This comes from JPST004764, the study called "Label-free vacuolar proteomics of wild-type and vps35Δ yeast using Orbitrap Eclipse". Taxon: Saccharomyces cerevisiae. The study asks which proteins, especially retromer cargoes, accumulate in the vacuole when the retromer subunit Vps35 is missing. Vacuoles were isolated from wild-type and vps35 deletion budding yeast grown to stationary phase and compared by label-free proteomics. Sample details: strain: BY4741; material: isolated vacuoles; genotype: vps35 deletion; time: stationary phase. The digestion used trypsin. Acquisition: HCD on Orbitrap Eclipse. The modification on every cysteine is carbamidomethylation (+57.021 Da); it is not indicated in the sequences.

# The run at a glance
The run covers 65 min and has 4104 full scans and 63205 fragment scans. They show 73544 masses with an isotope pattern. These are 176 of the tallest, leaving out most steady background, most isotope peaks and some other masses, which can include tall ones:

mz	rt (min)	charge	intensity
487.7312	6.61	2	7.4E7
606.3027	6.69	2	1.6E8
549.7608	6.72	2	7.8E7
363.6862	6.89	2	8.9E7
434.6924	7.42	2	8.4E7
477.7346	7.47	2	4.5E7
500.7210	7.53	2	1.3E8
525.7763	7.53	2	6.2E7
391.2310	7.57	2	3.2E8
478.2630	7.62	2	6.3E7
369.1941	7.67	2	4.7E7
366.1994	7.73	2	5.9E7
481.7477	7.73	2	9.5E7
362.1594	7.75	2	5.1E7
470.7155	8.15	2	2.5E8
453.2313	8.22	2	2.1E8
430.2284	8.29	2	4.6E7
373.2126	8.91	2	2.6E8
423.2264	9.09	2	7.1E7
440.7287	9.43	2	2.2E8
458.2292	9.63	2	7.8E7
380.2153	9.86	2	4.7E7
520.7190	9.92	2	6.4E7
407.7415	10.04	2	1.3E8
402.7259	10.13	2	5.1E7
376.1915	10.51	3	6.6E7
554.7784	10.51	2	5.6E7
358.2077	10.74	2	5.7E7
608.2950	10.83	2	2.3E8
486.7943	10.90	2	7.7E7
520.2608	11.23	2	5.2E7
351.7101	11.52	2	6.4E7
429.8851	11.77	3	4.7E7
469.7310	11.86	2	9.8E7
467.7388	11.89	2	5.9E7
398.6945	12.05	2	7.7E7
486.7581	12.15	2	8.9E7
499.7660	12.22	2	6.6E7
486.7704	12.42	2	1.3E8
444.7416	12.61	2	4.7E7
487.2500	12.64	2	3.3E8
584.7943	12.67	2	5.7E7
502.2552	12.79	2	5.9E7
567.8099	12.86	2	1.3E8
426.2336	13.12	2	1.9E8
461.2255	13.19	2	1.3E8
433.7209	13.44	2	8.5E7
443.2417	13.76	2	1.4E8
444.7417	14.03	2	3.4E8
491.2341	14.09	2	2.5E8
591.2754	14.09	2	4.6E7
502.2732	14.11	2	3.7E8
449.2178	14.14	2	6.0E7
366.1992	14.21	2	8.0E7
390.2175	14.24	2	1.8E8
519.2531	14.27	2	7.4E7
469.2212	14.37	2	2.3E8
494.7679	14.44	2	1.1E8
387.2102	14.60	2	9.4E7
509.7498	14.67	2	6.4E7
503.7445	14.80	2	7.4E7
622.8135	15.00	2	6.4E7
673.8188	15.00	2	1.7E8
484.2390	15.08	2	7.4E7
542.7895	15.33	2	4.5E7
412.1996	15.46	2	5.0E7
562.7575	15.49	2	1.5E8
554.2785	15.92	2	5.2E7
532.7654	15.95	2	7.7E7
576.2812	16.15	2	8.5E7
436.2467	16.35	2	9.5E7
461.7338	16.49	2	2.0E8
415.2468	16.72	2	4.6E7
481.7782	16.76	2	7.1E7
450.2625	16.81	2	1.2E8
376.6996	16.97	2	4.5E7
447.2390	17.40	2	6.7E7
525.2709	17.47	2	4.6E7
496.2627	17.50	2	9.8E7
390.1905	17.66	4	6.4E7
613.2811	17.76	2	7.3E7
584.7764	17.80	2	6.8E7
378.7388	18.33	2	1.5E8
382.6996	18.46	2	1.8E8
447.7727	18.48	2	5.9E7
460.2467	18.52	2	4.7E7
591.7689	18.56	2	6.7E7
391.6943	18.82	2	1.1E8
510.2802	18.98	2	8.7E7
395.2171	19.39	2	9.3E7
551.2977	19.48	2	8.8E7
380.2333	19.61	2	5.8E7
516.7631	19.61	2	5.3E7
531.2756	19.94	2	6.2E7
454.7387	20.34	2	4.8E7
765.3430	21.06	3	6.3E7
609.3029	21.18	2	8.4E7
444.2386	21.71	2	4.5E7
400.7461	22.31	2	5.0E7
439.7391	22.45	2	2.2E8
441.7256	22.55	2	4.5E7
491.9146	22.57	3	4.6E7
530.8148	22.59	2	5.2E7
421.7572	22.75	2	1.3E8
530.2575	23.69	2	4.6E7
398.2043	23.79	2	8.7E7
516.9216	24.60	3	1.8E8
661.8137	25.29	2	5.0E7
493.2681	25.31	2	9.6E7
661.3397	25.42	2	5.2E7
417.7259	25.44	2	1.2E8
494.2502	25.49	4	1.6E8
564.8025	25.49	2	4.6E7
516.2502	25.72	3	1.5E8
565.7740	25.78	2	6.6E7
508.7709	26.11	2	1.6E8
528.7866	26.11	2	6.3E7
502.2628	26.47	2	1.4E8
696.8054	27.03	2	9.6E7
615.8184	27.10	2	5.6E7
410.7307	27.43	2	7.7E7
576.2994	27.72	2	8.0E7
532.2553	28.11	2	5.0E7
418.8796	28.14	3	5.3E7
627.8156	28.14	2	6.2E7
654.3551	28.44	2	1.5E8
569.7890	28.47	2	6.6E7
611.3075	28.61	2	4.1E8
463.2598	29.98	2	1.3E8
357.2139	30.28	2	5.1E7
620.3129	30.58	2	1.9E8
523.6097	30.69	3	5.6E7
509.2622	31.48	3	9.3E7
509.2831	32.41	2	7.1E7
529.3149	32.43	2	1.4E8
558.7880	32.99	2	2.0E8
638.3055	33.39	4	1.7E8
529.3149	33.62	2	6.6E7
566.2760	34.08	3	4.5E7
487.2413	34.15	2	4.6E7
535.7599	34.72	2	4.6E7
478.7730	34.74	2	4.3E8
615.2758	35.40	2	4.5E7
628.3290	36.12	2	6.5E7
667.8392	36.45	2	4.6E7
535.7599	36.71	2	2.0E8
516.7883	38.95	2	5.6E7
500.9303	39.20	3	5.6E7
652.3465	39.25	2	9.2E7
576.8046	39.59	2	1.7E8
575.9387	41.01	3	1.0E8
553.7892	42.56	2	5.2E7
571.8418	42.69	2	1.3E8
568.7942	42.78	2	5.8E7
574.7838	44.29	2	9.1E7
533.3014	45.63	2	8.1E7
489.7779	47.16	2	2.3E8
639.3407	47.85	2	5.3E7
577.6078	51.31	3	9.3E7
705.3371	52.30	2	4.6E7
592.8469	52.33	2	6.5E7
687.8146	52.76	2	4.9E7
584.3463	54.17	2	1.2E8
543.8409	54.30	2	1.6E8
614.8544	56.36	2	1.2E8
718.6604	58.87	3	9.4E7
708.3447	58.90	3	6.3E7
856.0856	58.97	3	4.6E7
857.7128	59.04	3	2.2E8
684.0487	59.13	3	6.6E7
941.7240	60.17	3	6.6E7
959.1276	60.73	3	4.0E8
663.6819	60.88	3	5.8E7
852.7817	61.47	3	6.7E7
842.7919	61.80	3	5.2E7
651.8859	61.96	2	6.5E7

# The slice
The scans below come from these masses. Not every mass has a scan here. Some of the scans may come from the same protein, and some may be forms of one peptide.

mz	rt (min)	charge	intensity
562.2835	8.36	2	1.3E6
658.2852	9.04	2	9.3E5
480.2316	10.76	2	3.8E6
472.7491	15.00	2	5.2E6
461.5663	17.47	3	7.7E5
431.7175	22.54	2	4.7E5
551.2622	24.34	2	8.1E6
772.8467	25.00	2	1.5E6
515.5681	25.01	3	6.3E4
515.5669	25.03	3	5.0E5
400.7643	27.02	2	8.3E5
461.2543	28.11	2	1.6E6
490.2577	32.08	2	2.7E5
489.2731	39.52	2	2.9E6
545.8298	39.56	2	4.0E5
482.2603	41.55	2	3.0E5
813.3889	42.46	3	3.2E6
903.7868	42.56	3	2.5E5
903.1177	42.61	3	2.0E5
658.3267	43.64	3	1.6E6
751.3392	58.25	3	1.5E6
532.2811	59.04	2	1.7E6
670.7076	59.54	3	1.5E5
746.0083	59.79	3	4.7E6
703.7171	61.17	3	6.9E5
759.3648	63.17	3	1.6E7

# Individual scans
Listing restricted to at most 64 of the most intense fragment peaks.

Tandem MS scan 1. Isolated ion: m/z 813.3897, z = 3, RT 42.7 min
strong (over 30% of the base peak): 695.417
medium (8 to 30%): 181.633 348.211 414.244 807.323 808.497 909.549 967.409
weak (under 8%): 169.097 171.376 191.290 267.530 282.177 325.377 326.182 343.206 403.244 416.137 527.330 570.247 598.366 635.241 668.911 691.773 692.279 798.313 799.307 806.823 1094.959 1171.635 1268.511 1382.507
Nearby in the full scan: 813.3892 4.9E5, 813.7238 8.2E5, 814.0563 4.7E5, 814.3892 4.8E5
Peptide call: LEGHENTGEGNEDFTLPAIAPAR
ID confidence: fairly confident, 90%
Could also be: none close
What each peak is: int. PA at 169.097, y3-NH3 at 326.182, y3 at 343.206, y7 2+ at 348.211, y4 at 414.244, int. GNED at 416.137, y5 at 527.330, y6 at 598.366, b13 2+ at 691.773, b13 2+ M+1 at 692.279, y7 at 695.417, b15-H2O 2+ at 806.823, b15-NH3 2+ at 807.323, y8 at 808.497, y9 at 909.549, b9 at 967.409, y11 at 1171.635

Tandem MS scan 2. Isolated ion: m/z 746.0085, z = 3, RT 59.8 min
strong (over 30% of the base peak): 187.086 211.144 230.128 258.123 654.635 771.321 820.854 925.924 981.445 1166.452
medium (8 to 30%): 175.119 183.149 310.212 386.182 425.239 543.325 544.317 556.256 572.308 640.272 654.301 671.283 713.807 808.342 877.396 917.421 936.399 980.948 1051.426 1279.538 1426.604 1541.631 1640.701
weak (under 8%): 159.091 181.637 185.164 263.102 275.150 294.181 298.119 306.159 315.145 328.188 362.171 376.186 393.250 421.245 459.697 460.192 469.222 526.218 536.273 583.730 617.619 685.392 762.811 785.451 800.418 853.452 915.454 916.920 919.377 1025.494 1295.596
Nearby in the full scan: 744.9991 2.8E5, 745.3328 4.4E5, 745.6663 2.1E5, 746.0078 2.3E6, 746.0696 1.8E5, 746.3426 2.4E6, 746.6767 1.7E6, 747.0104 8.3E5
Peptide call: AWQPLVDFIDDQHDSYMR
ID confidence: confident, 99%
Could also be: none close
What each peak is: immonium W at 159.091, y1 at 175.119, int. PL-CO at 183.149, int. PL at 211.144, a2 at 230.128, b2 at 258.123, int. DF at 263.102, y2 at 306.159, int. PLV at 310.212, int. WQ at 315.145, int. LVD at 328.188, int. VDF at 362.171, int. DFI at 376.186, b3 at 386.182, int. PLVD at 425.239, y7-H2O 2+ at 459.697, y7-NH3 2+ at 460.192, y3 at 469.222, y8 2+ at 526.218, y4 at 556.256, int. PLVDF at 572.308, y9 2+ at 583.730, y15 3+ at 617.619, y10 2+ at 640.272, y5 at 671.283, int. PLVDFI at 685.392, y11 2+ at 713.807, y12-NH3 2+ at 762.811, y12 2+ at 771.321, y6 at 808.342, y13 2+ at 820.854, y14 2+ at 877.396, y15-H2O 2+ at 916.920, y15-H2O 2+ M+1 at 917.421, y7-NH3 at 919.377, y15 2+ at 925.924, y7 at 936.399, y16-H2O 2+ at 980.948, y16-NH3 2+ at 981.445, y8 at 1051.426, y9 at 1166.452, y10 at 1279.538, y11 at 1426.604, y12 at 1541.631, y13 at 1640.701

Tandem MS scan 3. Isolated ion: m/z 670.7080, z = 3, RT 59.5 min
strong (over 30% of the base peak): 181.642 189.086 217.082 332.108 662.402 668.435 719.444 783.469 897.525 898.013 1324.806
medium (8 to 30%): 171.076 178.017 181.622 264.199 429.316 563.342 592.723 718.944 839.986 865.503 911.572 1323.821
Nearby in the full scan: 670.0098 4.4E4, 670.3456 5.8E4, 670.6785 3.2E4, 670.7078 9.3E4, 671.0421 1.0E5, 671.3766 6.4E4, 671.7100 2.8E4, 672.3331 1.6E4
Peptide call: TDDLELPTTLKDGLPLLR
ID confidence: fairly confident, 90%
Could also be: none close
What each peak is: a2 at 189.086, b2 at 217.082, b3 at 332.108, y10 2+ at 563.342, y12 2+ at 662.402, y6 at 668.435, y13 2+ at 718.944, y13 2+ M+1 at 719.444, y7 at 783.469, y16 2+ at 897.525, y8 at 911.572, y12 at 1323.821

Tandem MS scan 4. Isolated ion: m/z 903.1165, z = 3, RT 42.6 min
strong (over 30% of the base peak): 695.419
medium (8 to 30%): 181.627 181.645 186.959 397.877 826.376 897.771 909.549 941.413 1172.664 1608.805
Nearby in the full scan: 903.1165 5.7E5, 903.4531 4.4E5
Relative to scan 1, the neutral mass is about 269.18 Da heavier. The peaks in common include that scan's y7 and y9. Shifted by that mass, divided by the ion's charge: that scan's b13 2+ to 826.376 (b15 2+ here).
Peptide call: LRLEGHENTGEGNEDFTLPAIAPAR
ID confidence: tentative, 60%
Could also be: none close
What each peak is: y7 at 695.419, b15 2+ at 826.376, y9 at 909.549, b17-H2O 2+ at 941.413

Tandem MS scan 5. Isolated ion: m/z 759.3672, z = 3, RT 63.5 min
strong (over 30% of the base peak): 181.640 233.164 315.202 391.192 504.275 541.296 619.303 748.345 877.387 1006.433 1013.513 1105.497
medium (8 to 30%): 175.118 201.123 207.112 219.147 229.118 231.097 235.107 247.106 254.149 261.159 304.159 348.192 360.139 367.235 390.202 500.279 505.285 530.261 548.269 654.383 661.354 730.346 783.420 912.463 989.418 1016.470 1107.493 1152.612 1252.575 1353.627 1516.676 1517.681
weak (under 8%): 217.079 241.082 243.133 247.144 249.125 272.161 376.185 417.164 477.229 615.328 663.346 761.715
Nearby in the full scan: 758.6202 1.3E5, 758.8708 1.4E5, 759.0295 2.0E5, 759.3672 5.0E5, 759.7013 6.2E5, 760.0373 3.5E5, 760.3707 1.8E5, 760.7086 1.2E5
Peptide call: FIESALVYTFVEEEDISER
ID confidence: confident, 99%
Could also be: none close
What each peak is: y1 at 175.118, int. IS at 201.123, int. ES at 217.079, int. FV-CO at 219.147, int. VE at 229.118, a2 at 233.164, int. IE at 243.133, int. FV at 247.144, int. SAL-H2O at 254.149, b2 at 261.159, int. SAL at 272.161, y2 at 304.159, int. FVE at 376.185, b3 at 390.202, y3 at 391.192, b4 at 477.229, y4 at 504.275, b5-H2O at 530.261, b5 at 548.269, y5 at 619.303, b6 at 661.354, y6 at 748.345, y7 at 877.387, y8 at 1006.433, y9 at 1105.497, y10 at 1252.575, y12 at 1516.676, y12 M+1 at 1517.681
Likely interfering peptide: AYLEDFYNFVTEEIPEPAK [z=3] - b2 at 235.107, y3 at 315.202, b3 at 348.192, y5 at 541.296, y6 at 654.383, y7 at 783.420, y8 at 912.463, y9 at 1013.513

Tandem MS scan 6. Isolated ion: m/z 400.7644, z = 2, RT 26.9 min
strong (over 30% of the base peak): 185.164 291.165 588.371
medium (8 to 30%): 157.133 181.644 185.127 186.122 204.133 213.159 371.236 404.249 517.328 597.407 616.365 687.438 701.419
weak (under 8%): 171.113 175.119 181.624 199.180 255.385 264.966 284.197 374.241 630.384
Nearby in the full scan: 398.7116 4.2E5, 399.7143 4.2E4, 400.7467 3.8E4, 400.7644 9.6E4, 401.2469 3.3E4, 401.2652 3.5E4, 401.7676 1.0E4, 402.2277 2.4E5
Peptide call: LVALISGK
ID confidence: confident, 99%
Could also be: none close
What each peak is: int. AL-CO at 157.133, int. VA at 171.113, int. AL at 185.127, a2 at 185.164, y2-H2O at 186.122, y2 at 204.133, b2 at 213.159, b3 at 284.197, y3 at 291.165, y4 at 404.249, y5 at 517.328, y6 at 588.371, y7 at 687.438

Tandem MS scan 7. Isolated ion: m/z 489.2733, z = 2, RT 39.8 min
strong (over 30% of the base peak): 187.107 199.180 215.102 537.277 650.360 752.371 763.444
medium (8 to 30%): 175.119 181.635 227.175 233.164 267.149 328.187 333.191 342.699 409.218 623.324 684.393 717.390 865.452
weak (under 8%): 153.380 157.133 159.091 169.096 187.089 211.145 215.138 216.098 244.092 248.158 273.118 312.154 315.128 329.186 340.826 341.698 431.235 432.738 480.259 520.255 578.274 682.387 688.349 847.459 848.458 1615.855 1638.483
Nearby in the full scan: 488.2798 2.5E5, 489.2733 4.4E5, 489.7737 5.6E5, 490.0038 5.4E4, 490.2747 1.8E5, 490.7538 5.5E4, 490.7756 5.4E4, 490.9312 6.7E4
Peptide call: DVILQSFR
ID confidence: confident, 99%
Could also be: none close
What each peak is: y1 at 175.119, a2 at 187.107, int. IL-CO at 199.180, b2 at 215.102, int. QS at 216.098, int. IL at 227.175, b3 at 328.187, y3 at 409.218, y4-NH3 at 520.255, y4 at 537.277, y5 at 650.360, y6 at 763.444

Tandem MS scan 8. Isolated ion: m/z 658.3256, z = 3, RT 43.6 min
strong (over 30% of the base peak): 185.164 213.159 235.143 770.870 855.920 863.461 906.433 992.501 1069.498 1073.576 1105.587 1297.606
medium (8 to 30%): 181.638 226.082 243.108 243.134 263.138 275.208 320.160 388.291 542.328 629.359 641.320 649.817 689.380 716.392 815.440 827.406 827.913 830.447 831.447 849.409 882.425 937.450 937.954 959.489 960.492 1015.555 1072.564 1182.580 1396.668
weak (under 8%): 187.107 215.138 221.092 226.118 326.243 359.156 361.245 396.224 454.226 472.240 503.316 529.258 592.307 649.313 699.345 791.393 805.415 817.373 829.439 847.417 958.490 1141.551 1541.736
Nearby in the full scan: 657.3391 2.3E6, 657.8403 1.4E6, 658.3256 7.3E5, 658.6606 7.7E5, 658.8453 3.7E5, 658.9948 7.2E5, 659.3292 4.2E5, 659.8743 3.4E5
Peptide call: VYGLGSVDLYGCGEDLKK
ID confidence: confident, 99%
Could also be: none close
What each peak is: int. SV at 187.107, int. YG at 221.092, a2 at 235.143, b2 at 263.138, y2 at 275.208, b3 at 320.160, int. GSVD at 359.156, y3 at 388.291, y4 at 503.316, y11 2+ at 649.313, y11 2+ M+1 at 649.817, y6 at 689.380, y14 2+ at 770.870, b8 at 791.393, y15 2+ at 827.406, y15 2+ M+1 at 827.913, y7 at 849.409, y16 2+ at 855.920, y8 at 906.433, y17 2+ at 937.450, y17 2+ M+1 at 937.954, y9 at 1069.498, y10 at 1182.580, y11 at 1297.606, y12 at 1396.668

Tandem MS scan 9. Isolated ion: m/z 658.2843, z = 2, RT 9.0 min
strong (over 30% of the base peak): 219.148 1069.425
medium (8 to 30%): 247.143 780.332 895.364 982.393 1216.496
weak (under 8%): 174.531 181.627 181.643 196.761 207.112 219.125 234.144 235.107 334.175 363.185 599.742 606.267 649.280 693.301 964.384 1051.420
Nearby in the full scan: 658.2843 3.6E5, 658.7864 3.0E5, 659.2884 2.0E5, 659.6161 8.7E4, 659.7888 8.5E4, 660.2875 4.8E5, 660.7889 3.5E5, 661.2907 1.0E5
Peptide call: VFSSDSSNEESK
ID confidence: confident, 99%
Could also be: none close
What each peak is: int. FS-CO at 207.112, a2 at 219.148, y2 at 234.144, int. FS at 235.107, b2 at 247.143, b3 at 334.175, y3 at 363.185, y11-H2O 2+ at 599.742, y5 at 606.267, prec-H2O 2+ at 649.280, y6 at 693.301, y7 at 780.332, y8 at 895.364, y9-H2O at 964.384, y9 at 982.393, y10-H2O at 1051.420, y10 at 1069.425, y11 at 1216.496

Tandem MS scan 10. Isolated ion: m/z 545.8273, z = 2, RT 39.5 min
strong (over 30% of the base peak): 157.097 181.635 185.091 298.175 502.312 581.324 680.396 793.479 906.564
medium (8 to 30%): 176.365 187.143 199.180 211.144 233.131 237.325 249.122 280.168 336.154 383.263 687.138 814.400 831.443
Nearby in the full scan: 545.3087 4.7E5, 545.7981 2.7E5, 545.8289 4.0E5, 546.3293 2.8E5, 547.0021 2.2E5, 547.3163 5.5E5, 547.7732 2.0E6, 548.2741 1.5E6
Peptide call: SPLIVTAYVK
ID confidence: confident, 99%
Could also be: none close
What each peak is: a2 at 157.097, b2 at 185.091, int. PL at 211.144, b3-H2O at 280.168, b3 at 298.175, int. TAY at 336.154, y9 2+ at 502.312, y5 at 581.324, y6 at 680.396, y7 at 793.479, y8 at 906.564

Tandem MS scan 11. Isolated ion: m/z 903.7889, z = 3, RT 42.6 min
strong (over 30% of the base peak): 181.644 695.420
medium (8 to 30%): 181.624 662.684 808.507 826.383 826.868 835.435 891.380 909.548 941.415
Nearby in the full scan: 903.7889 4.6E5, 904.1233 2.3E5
Peptide call: LRLEGHENTGEGNEDFTLPAIAPAR selected as M+2
ID confidence: tentative, 60%
Could also be: none close
What each peak is: y7 at 695.420, y8 at 808.507, b15 2+ at 826.383, b7 at 835.435, b16-NH3 2+ at 891.380, y9 at 909.548, b17-H2O 2+ at 941.415

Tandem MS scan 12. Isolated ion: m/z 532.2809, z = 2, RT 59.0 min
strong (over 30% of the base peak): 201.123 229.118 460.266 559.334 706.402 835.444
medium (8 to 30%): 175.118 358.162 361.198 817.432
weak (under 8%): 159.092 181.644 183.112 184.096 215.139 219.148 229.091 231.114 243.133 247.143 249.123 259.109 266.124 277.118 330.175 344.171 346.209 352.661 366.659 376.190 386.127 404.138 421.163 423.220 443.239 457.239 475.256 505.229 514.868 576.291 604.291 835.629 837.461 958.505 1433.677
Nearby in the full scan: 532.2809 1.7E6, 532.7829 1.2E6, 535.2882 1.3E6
Peptide call: DLEFVVWR
ID confidence: confident, 99%
Could also be: none close
What each peak is: immonium W at 159.092, y1 at 175.118, a2 at 201.123, int. LE-CO at 215.139, int. FV-CO at 219.148, b2 at 229.118, int. LE at 243.133, int. FV at 247.143, int. EF-CO at 249.123, int. EF-H2O at 259.109, int. EF at 277.118, y2-NH3 at 344.171, b3 at 358.162, y2 at 361.198, y3-NH3 at 443.239, y3 at 460.266, int. EFVV at 475.256, b4 at 505.229, y4 at 559.334, b5 at 604.291, y5 at 706.402, y6-H2O at 817.432, y6 at 835.444

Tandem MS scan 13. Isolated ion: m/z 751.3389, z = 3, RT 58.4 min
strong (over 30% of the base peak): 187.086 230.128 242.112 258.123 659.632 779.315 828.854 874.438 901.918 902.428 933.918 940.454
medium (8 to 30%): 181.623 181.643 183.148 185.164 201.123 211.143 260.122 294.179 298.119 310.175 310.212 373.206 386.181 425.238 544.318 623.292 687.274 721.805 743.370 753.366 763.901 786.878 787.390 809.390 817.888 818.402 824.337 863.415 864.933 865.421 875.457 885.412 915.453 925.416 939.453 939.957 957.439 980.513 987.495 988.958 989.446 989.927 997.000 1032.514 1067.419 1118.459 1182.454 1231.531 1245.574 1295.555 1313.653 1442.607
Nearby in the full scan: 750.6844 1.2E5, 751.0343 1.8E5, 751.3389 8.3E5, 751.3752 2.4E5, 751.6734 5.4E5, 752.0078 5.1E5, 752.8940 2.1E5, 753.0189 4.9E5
Relative to scan 2, this peptide measures about 15.99 Da heavier. Recurring here: scan 2's b2 and b3. Moved by the same mass: scan 2's y5 to 687.274, y6 to 824.337, y8 to 1067.419, y9 to 1182.454, y11 to 1442.607.
Peptide call: AWQPLVDFIDDQHDSYM[Oxidation]R
ID confidence: confident, 99%
Could also be: none close
What each peak is: a2 at 230.128, b2 at 258.123, int. PLV at 310.212, b3 at 386.181, int. PLVD at 425.238, y5 at 687.274, y11 2+ at 721.805, y12 2+ at 779.315, y6 at 824.337, y13 2+ at 828.854, y15-CH4SO 2+ at 901.918, y15-CH4SO 2+ M+1 at 902.428, y15-NH3 2+ at 925.416, y15 2+ at 933.918, b8-NH3 at 940.454, y16-H2O 2+ at 988.958, y16-NH3 2+ at 989.446, y8 at 1067.419, y9 at 1182.454, y10-CH4SO at 1231.531, y11 at 1442.607

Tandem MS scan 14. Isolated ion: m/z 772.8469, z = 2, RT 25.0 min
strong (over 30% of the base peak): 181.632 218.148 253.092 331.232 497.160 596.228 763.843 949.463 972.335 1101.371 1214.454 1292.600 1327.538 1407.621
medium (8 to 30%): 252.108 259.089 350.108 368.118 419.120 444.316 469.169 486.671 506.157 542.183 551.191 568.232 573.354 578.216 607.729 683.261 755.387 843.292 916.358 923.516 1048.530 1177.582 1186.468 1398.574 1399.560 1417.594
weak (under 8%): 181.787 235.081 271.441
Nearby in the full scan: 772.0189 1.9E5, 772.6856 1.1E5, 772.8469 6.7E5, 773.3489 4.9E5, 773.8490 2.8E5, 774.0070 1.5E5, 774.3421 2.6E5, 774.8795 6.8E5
Peptide call: HDDEVSCEELLAK
ID confidence: confident, 99%
Could also be: none close
What each peak is: y2 at 218.148, b2-H2O at 235.081, b2 at 253.092, int. EE at 259.089, y3 at 331.232, b3-H2O at 350.108, b3 at 368.118, int. CEE at 419.120, y4 at 444.316, a4 at 469.169, b8 2+ at 486.671, b4 at 497.160, b9-H2O 2+ at 542.183, b9 2+ at 551.191, a5 at 568.232, y5 at 573.354, b5-H2O at 578.216, b5 at 596.228, b10 2+ at 607.729, b6 at 683.261, prec-H2O 2+ at 763.843, b7 at 843.292, y8 at 949.463, b8 at 972.335, y9 at 1048.530, b9 at 1101.371, y10 at 1177.582, a10 at 1186.468, b10 at 1214.454, y11 at 1292.600, b11 at 1327.538, b12 at 1398.574, y12 at 1407.621

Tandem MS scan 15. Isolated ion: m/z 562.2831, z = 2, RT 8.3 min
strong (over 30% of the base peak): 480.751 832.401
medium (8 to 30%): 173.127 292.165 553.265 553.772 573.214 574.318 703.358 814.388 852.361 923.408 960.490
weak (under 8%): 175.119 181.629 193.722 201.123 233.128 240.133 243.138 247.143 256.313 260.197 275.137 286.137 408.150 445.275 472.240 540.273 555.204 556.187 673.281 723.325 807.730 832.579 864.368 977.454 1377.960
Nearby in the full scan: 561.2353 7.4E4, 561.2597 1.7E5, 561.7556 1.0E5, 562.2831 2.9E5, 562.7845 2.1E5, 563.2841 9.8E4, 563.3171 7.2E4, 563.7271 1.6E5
Peptide call: YKEEENALK
ID confidence: confident, 99%
Could also be: none close
What each peak is: y2 at 260.197, b2-NH3 at 275.137, b2 at 292.165, y4 at 445.275, y8-NH3 2+ at 472.240, y8 2+ at 480.751, prec-NH3 2+ at 553.772, y5 at 574.318, y6 at 703.358, y7-H2O at 814.388, y7 at 832.401, b7 at 864.368, y8 at 960.490, b8 at 977.454

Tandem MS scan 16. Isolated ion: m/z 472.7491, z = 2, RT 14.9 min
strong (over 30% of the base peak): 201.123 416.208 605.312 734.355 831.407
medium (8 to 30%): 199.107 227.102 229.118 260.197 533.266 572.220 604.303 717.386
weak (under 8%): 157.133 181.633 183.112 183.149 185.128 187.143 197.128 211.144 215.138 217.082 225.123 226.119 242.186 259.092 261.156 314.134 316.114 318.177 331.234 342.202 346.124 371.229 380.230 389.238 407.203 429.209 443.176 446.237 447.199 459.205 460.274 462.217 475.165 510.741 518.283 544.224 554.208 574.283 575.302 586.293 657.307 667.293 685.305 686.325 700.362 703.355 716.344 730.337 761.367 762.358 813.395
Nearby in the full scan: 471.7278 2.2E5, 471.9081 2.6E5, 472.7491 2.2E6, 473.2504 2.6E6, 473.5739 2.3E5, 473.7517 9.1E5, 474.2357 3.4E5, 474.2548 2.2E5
Peptide call: IPESEELK
ID confidence: confident, 99%
Could also be: none close
What each peak is: a2 at 183.149, int. PE-CO at 199.107, b2 at 211.144, int. ES at 217.082, int. PE at 227.102, y2-H2O at 242.186, int. EE at 259.092, y2 at 260.197, int. PES at 314.134, int. ESE at 346.124, y3-H2O at 371.229, y3 at 389.238, y7-H2O 2+ at 407.203, y7 2+ at 416.208, int. PESE at 443.176, int. SEEL at 459.205, int. ESEE at 475.165, y4 at 518.283, int. PESEE at 572.220, y5 at 605.312, a6 at 657.307, b6-H2O at 667.293, b6 at 685.305, y6-H2O at 716.344, y6 at 734.355, y7-H2O at 813.395, y7 at 831.407

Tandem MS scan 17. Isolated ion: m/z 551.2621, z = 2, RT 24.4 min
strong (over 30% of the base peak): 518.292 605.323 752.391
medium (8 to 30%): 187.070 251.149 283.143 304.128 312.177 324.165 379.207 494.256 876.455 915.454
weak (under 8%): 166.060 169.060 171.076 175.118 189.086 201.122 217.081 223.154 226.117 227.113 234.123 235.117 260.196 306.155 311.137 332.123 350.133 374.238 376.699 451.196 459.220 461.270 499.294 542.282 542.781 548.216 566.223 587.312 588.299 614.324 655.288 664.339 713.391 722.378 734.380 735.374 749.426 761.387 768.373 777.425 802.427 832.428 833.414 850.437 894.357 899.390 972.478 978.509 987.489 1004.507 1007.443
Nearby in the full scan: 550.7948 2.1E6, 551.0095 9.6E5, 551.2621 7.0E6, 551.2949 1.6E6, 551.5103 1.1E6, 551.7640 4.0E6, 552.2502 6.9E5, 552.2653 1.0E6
Peptide call: EGYFSGSNLK
ID confidence: confident, 99%
Could also be: none close
What each peak is: b2-H2O at 169.060, b2 at 187.070, y2 at 260.196, int. YF-CO at 283.143, int. YF at 311.137, b3-H2O at 332.123, b3 at 350.133, y3 at 374.238, y7 2+ at 376.699, y4 at 461.270, y5 at 518.292, b5-H2O at 566.223, y6-H2O at 587.312, y6-NH3 at 588.299, y6 at 605.323, y7-H2O at 734.380, y7 at 752.391, y8 at 915.454, y9 at 972.478

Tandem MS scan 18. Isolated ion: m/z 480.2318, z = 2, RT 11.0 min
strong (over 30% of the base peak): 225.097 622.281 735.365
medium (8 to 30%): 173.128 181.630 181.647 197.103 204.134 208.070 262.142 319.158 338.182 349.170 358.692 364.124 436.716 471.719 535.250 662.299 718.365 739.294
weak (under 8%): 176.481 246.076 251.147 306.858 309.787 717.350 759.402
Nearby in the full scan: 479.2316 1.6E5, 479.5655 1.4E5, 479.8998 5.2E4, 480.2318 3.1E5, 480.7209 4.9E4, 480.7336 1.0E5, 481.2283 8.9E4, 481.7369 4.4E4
Peptide call: SHISWSDK
ID confidence: confident, 99%
Could also be: none close
What each peak is: a2 at 197.103, b2 at 225.097, int. HI at 251.147, y2 at 262.142, b3 at 338.182, y3 at 349.170, y7 2+ at 436.716, prec-NH3 2+ at 471.719, y4 at 535.250, y5 at 622.281, y6-H2O at 717.350, y6 at 735.365

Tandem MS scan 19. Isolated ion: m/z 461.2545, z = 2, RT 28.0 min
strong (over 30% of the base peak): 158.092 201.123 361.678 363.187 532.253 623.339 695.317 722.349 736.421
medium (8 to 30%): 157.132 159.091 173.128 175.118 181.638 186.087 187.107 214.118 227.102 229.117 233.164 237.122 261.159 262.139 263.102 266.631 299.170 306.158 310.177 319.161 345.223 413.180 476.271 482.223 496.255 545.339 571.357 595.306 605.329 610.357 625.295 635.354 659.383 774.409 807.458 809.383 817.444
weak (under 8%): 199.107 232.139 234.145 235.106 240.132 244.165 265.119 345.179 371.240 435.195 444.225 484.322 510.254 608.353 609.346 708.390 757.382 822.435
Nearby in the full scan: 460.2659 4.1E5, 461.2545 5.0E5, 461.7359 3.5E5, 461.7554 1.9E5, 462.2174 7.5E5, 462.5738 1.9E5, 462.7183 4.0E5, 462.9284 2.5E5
Peptide call: NAIFLTDK
ID confidence: confident, 99%
Could also be: none close
What each peak is: a2 at 158.092, b2 at 186.087, y2 at 262.139, b3 at 299.170, y3-H2O at 345.179, y3 at 363.187, y4 at 476.271, y5-H2O at 605.329, y5 at 623.339, y6 at 736.421, b7-H2O at 757.382, y7 at 807.458
Likely interfering peptide: FDNSLIGR [z=2] - y1 at 175.118, y2 at 232.139, b2 at 263.102, y3 at 345.223, y5 at 545.339, y6 at 659.383, y7 at 774.409

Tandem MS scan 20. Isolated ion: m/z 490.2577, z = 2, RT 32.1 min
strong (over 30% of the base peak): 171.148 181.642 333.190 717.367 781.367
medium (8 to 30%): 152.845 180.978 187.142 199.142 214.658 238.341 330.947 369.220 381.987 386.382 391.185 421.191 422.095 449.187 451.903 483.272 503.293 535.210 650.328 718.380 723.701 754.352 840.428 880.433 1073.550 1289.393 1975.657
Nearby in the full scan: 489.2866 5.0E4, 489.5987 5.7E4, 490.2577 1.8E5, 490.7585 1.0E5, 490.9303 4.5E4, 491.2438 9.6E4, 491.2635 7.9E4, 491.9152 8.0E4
Peptide call: VVMM[Oxidation]AVWK
ID confidence: confident, 99%
Could also be: none close
What each peak is: a2 at 171.148, b2 at 199.142, y2 at 333.190, y6 2+ at 391.185, int. VMM[Oxidation]A at 449.187, y4 at 503.293, y5 at 650.328, y6-CH4SO at 717.367, y6 at 781.367, y7 at 880.433

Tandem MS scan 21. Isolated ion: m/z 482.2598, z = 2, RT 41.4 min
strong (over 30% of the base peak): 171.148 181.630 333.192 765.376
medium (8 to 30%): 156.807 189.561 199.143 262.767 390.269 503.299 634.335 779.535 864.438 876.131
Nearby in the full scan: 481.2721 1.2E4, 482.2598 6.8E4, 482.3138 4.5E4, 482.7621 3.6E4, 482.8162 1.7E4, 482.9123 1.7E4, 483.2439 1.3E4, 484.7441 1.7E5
Against scan 20, this peptide measures about 16.00 Da lighter. Recurring here: scan 20's b2, y2 and y4. Moved by the same mass: scan 20's y5 to 634.335, y6 to 765.376, y7 to 864.438.
Peptide call: VVMMAVWK
ID confidence: confident, 99%
Could also be: none close
What each peak is: a2 at 171.148, b2 at 199.143, y2 at 333.192, y4 at 503.299, y5 at 634.335, y6 at 765.376, y7 at 864.438

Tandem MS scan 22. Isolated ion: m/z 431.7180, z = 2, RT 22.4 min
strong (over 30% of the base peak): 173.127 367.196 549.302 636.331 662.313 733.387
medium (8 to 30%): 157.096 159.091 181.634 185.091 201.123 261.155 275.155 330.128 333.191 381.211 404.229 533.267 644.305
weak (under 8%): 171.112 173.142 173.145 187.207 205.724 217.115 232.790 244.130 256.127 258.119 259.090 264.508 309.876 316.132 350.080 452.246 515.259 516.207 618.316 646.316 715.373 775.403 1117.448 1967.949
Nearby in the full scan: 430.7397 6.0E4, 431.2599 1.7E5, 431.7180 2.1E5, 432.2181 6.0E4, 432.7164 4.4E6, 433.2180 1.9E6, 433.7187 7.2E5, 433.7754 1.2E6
Peptide call: SLEEAWK
ID confidence: confident, 99%
Could also be: none close
What each peak is: immonium W at 159.091, a2 at 173.127, b2 at 201.123, int. EEA at 330.128, y2 at 333.191, y3 at 404.229, y4-H2O at 515.259, int. EEAW at 516.207, y4 at 533.267, y5-H2O at 644.305, y5 at 662.313, y6 at 775.403

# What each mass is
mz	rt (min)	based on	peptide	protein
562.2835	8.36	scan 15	YKEEENALK	CDC12
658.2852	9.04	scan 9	VFSSDSSNEESK	DOP1
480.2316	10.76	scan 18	SHISWSDK	DOP1
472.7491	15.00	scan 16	IPESEELK	DOP1
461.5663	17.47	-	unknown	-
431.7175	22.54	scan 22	SLEEAWK	YDL124W
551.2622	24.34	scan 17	EGYFSGSNLK	DOP1
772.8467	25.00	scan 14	HDDEVSCEELLAK	DOP1
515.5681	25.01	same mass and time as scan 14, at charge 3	HDDEVSCEELLAK	DOP1
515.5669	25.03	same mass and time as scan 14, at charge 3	HDDEVSCEELLAK	DOP1
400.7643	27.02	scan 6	LVALISGK	DOP1
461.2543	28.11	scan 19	NAIFLTDK	YDL124W
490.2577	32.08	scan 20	VVMM[Oxidation]AVWK	DOP1
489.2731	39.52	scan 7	DVILQSFR	DOP1
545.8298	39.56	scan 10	SPLIVTAYVK	DOP1
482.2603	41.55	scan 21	VVMMAVWK	DOP1
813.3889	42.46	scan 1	LEGHENTGEGNEDFTLPAIAPAR	CDC12
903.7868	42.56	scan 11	LRLEGHENTGEGNEDFTLPAIAPAR selected as M+2 (uncertain)	CDC12, if the peptide is right
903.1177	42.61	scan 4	LRLEGHENTGEGNEDFTLPAIAPAR (uncertain)	CDC12, if the peptide is right
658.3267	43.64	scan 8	VYGLGSVDLYGCGEDLKK	DOP1
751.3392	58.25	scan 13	AWQPLVDFIDDQHDSYM[Oxidation]R	CDC12
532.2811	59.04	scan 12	DLEFVVWR	DOP1
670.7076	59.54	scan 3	TDDLELPTTLKDGLPLLR	DOP1
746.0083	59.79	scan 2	AWQPLVDFIDDQHDSYMR	CDC12
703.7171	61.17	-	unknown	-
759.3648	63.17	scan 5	FIESALVYTFVEEEDISER	DOP1

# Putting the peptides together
- Scans 1, 2, 13 and 15: 3 peptides of Cell division control protein 12 (CDC12, P32468). These scans cover residues 111-128, 312-334 and 342-350 of its 407 residues. Scans 4 and 11 may belong here too.
- Scans 3, 5, 6, 7, 8, 9, 10, 12, 14, 16, 17, 18, 20 and 21: 13 peptides of Protein DOP1 (DOP1, Q03921). These scans cover residues 552-564, 632-639, 642-649, 700-707, 733-751, 991-1000, 1069-1078, 1089-1100, 1106-1113, 1292-1299, 1343-1350, 1634-1651 and 1677-1694 of its 1698 residues.
- Scans 19 and 22: 2 peptides of NADPH-dependent alpha-keto amide reductase (YDL124W, Q07551). These scans cover residues 82-89 and 134-140 of its 312 residues.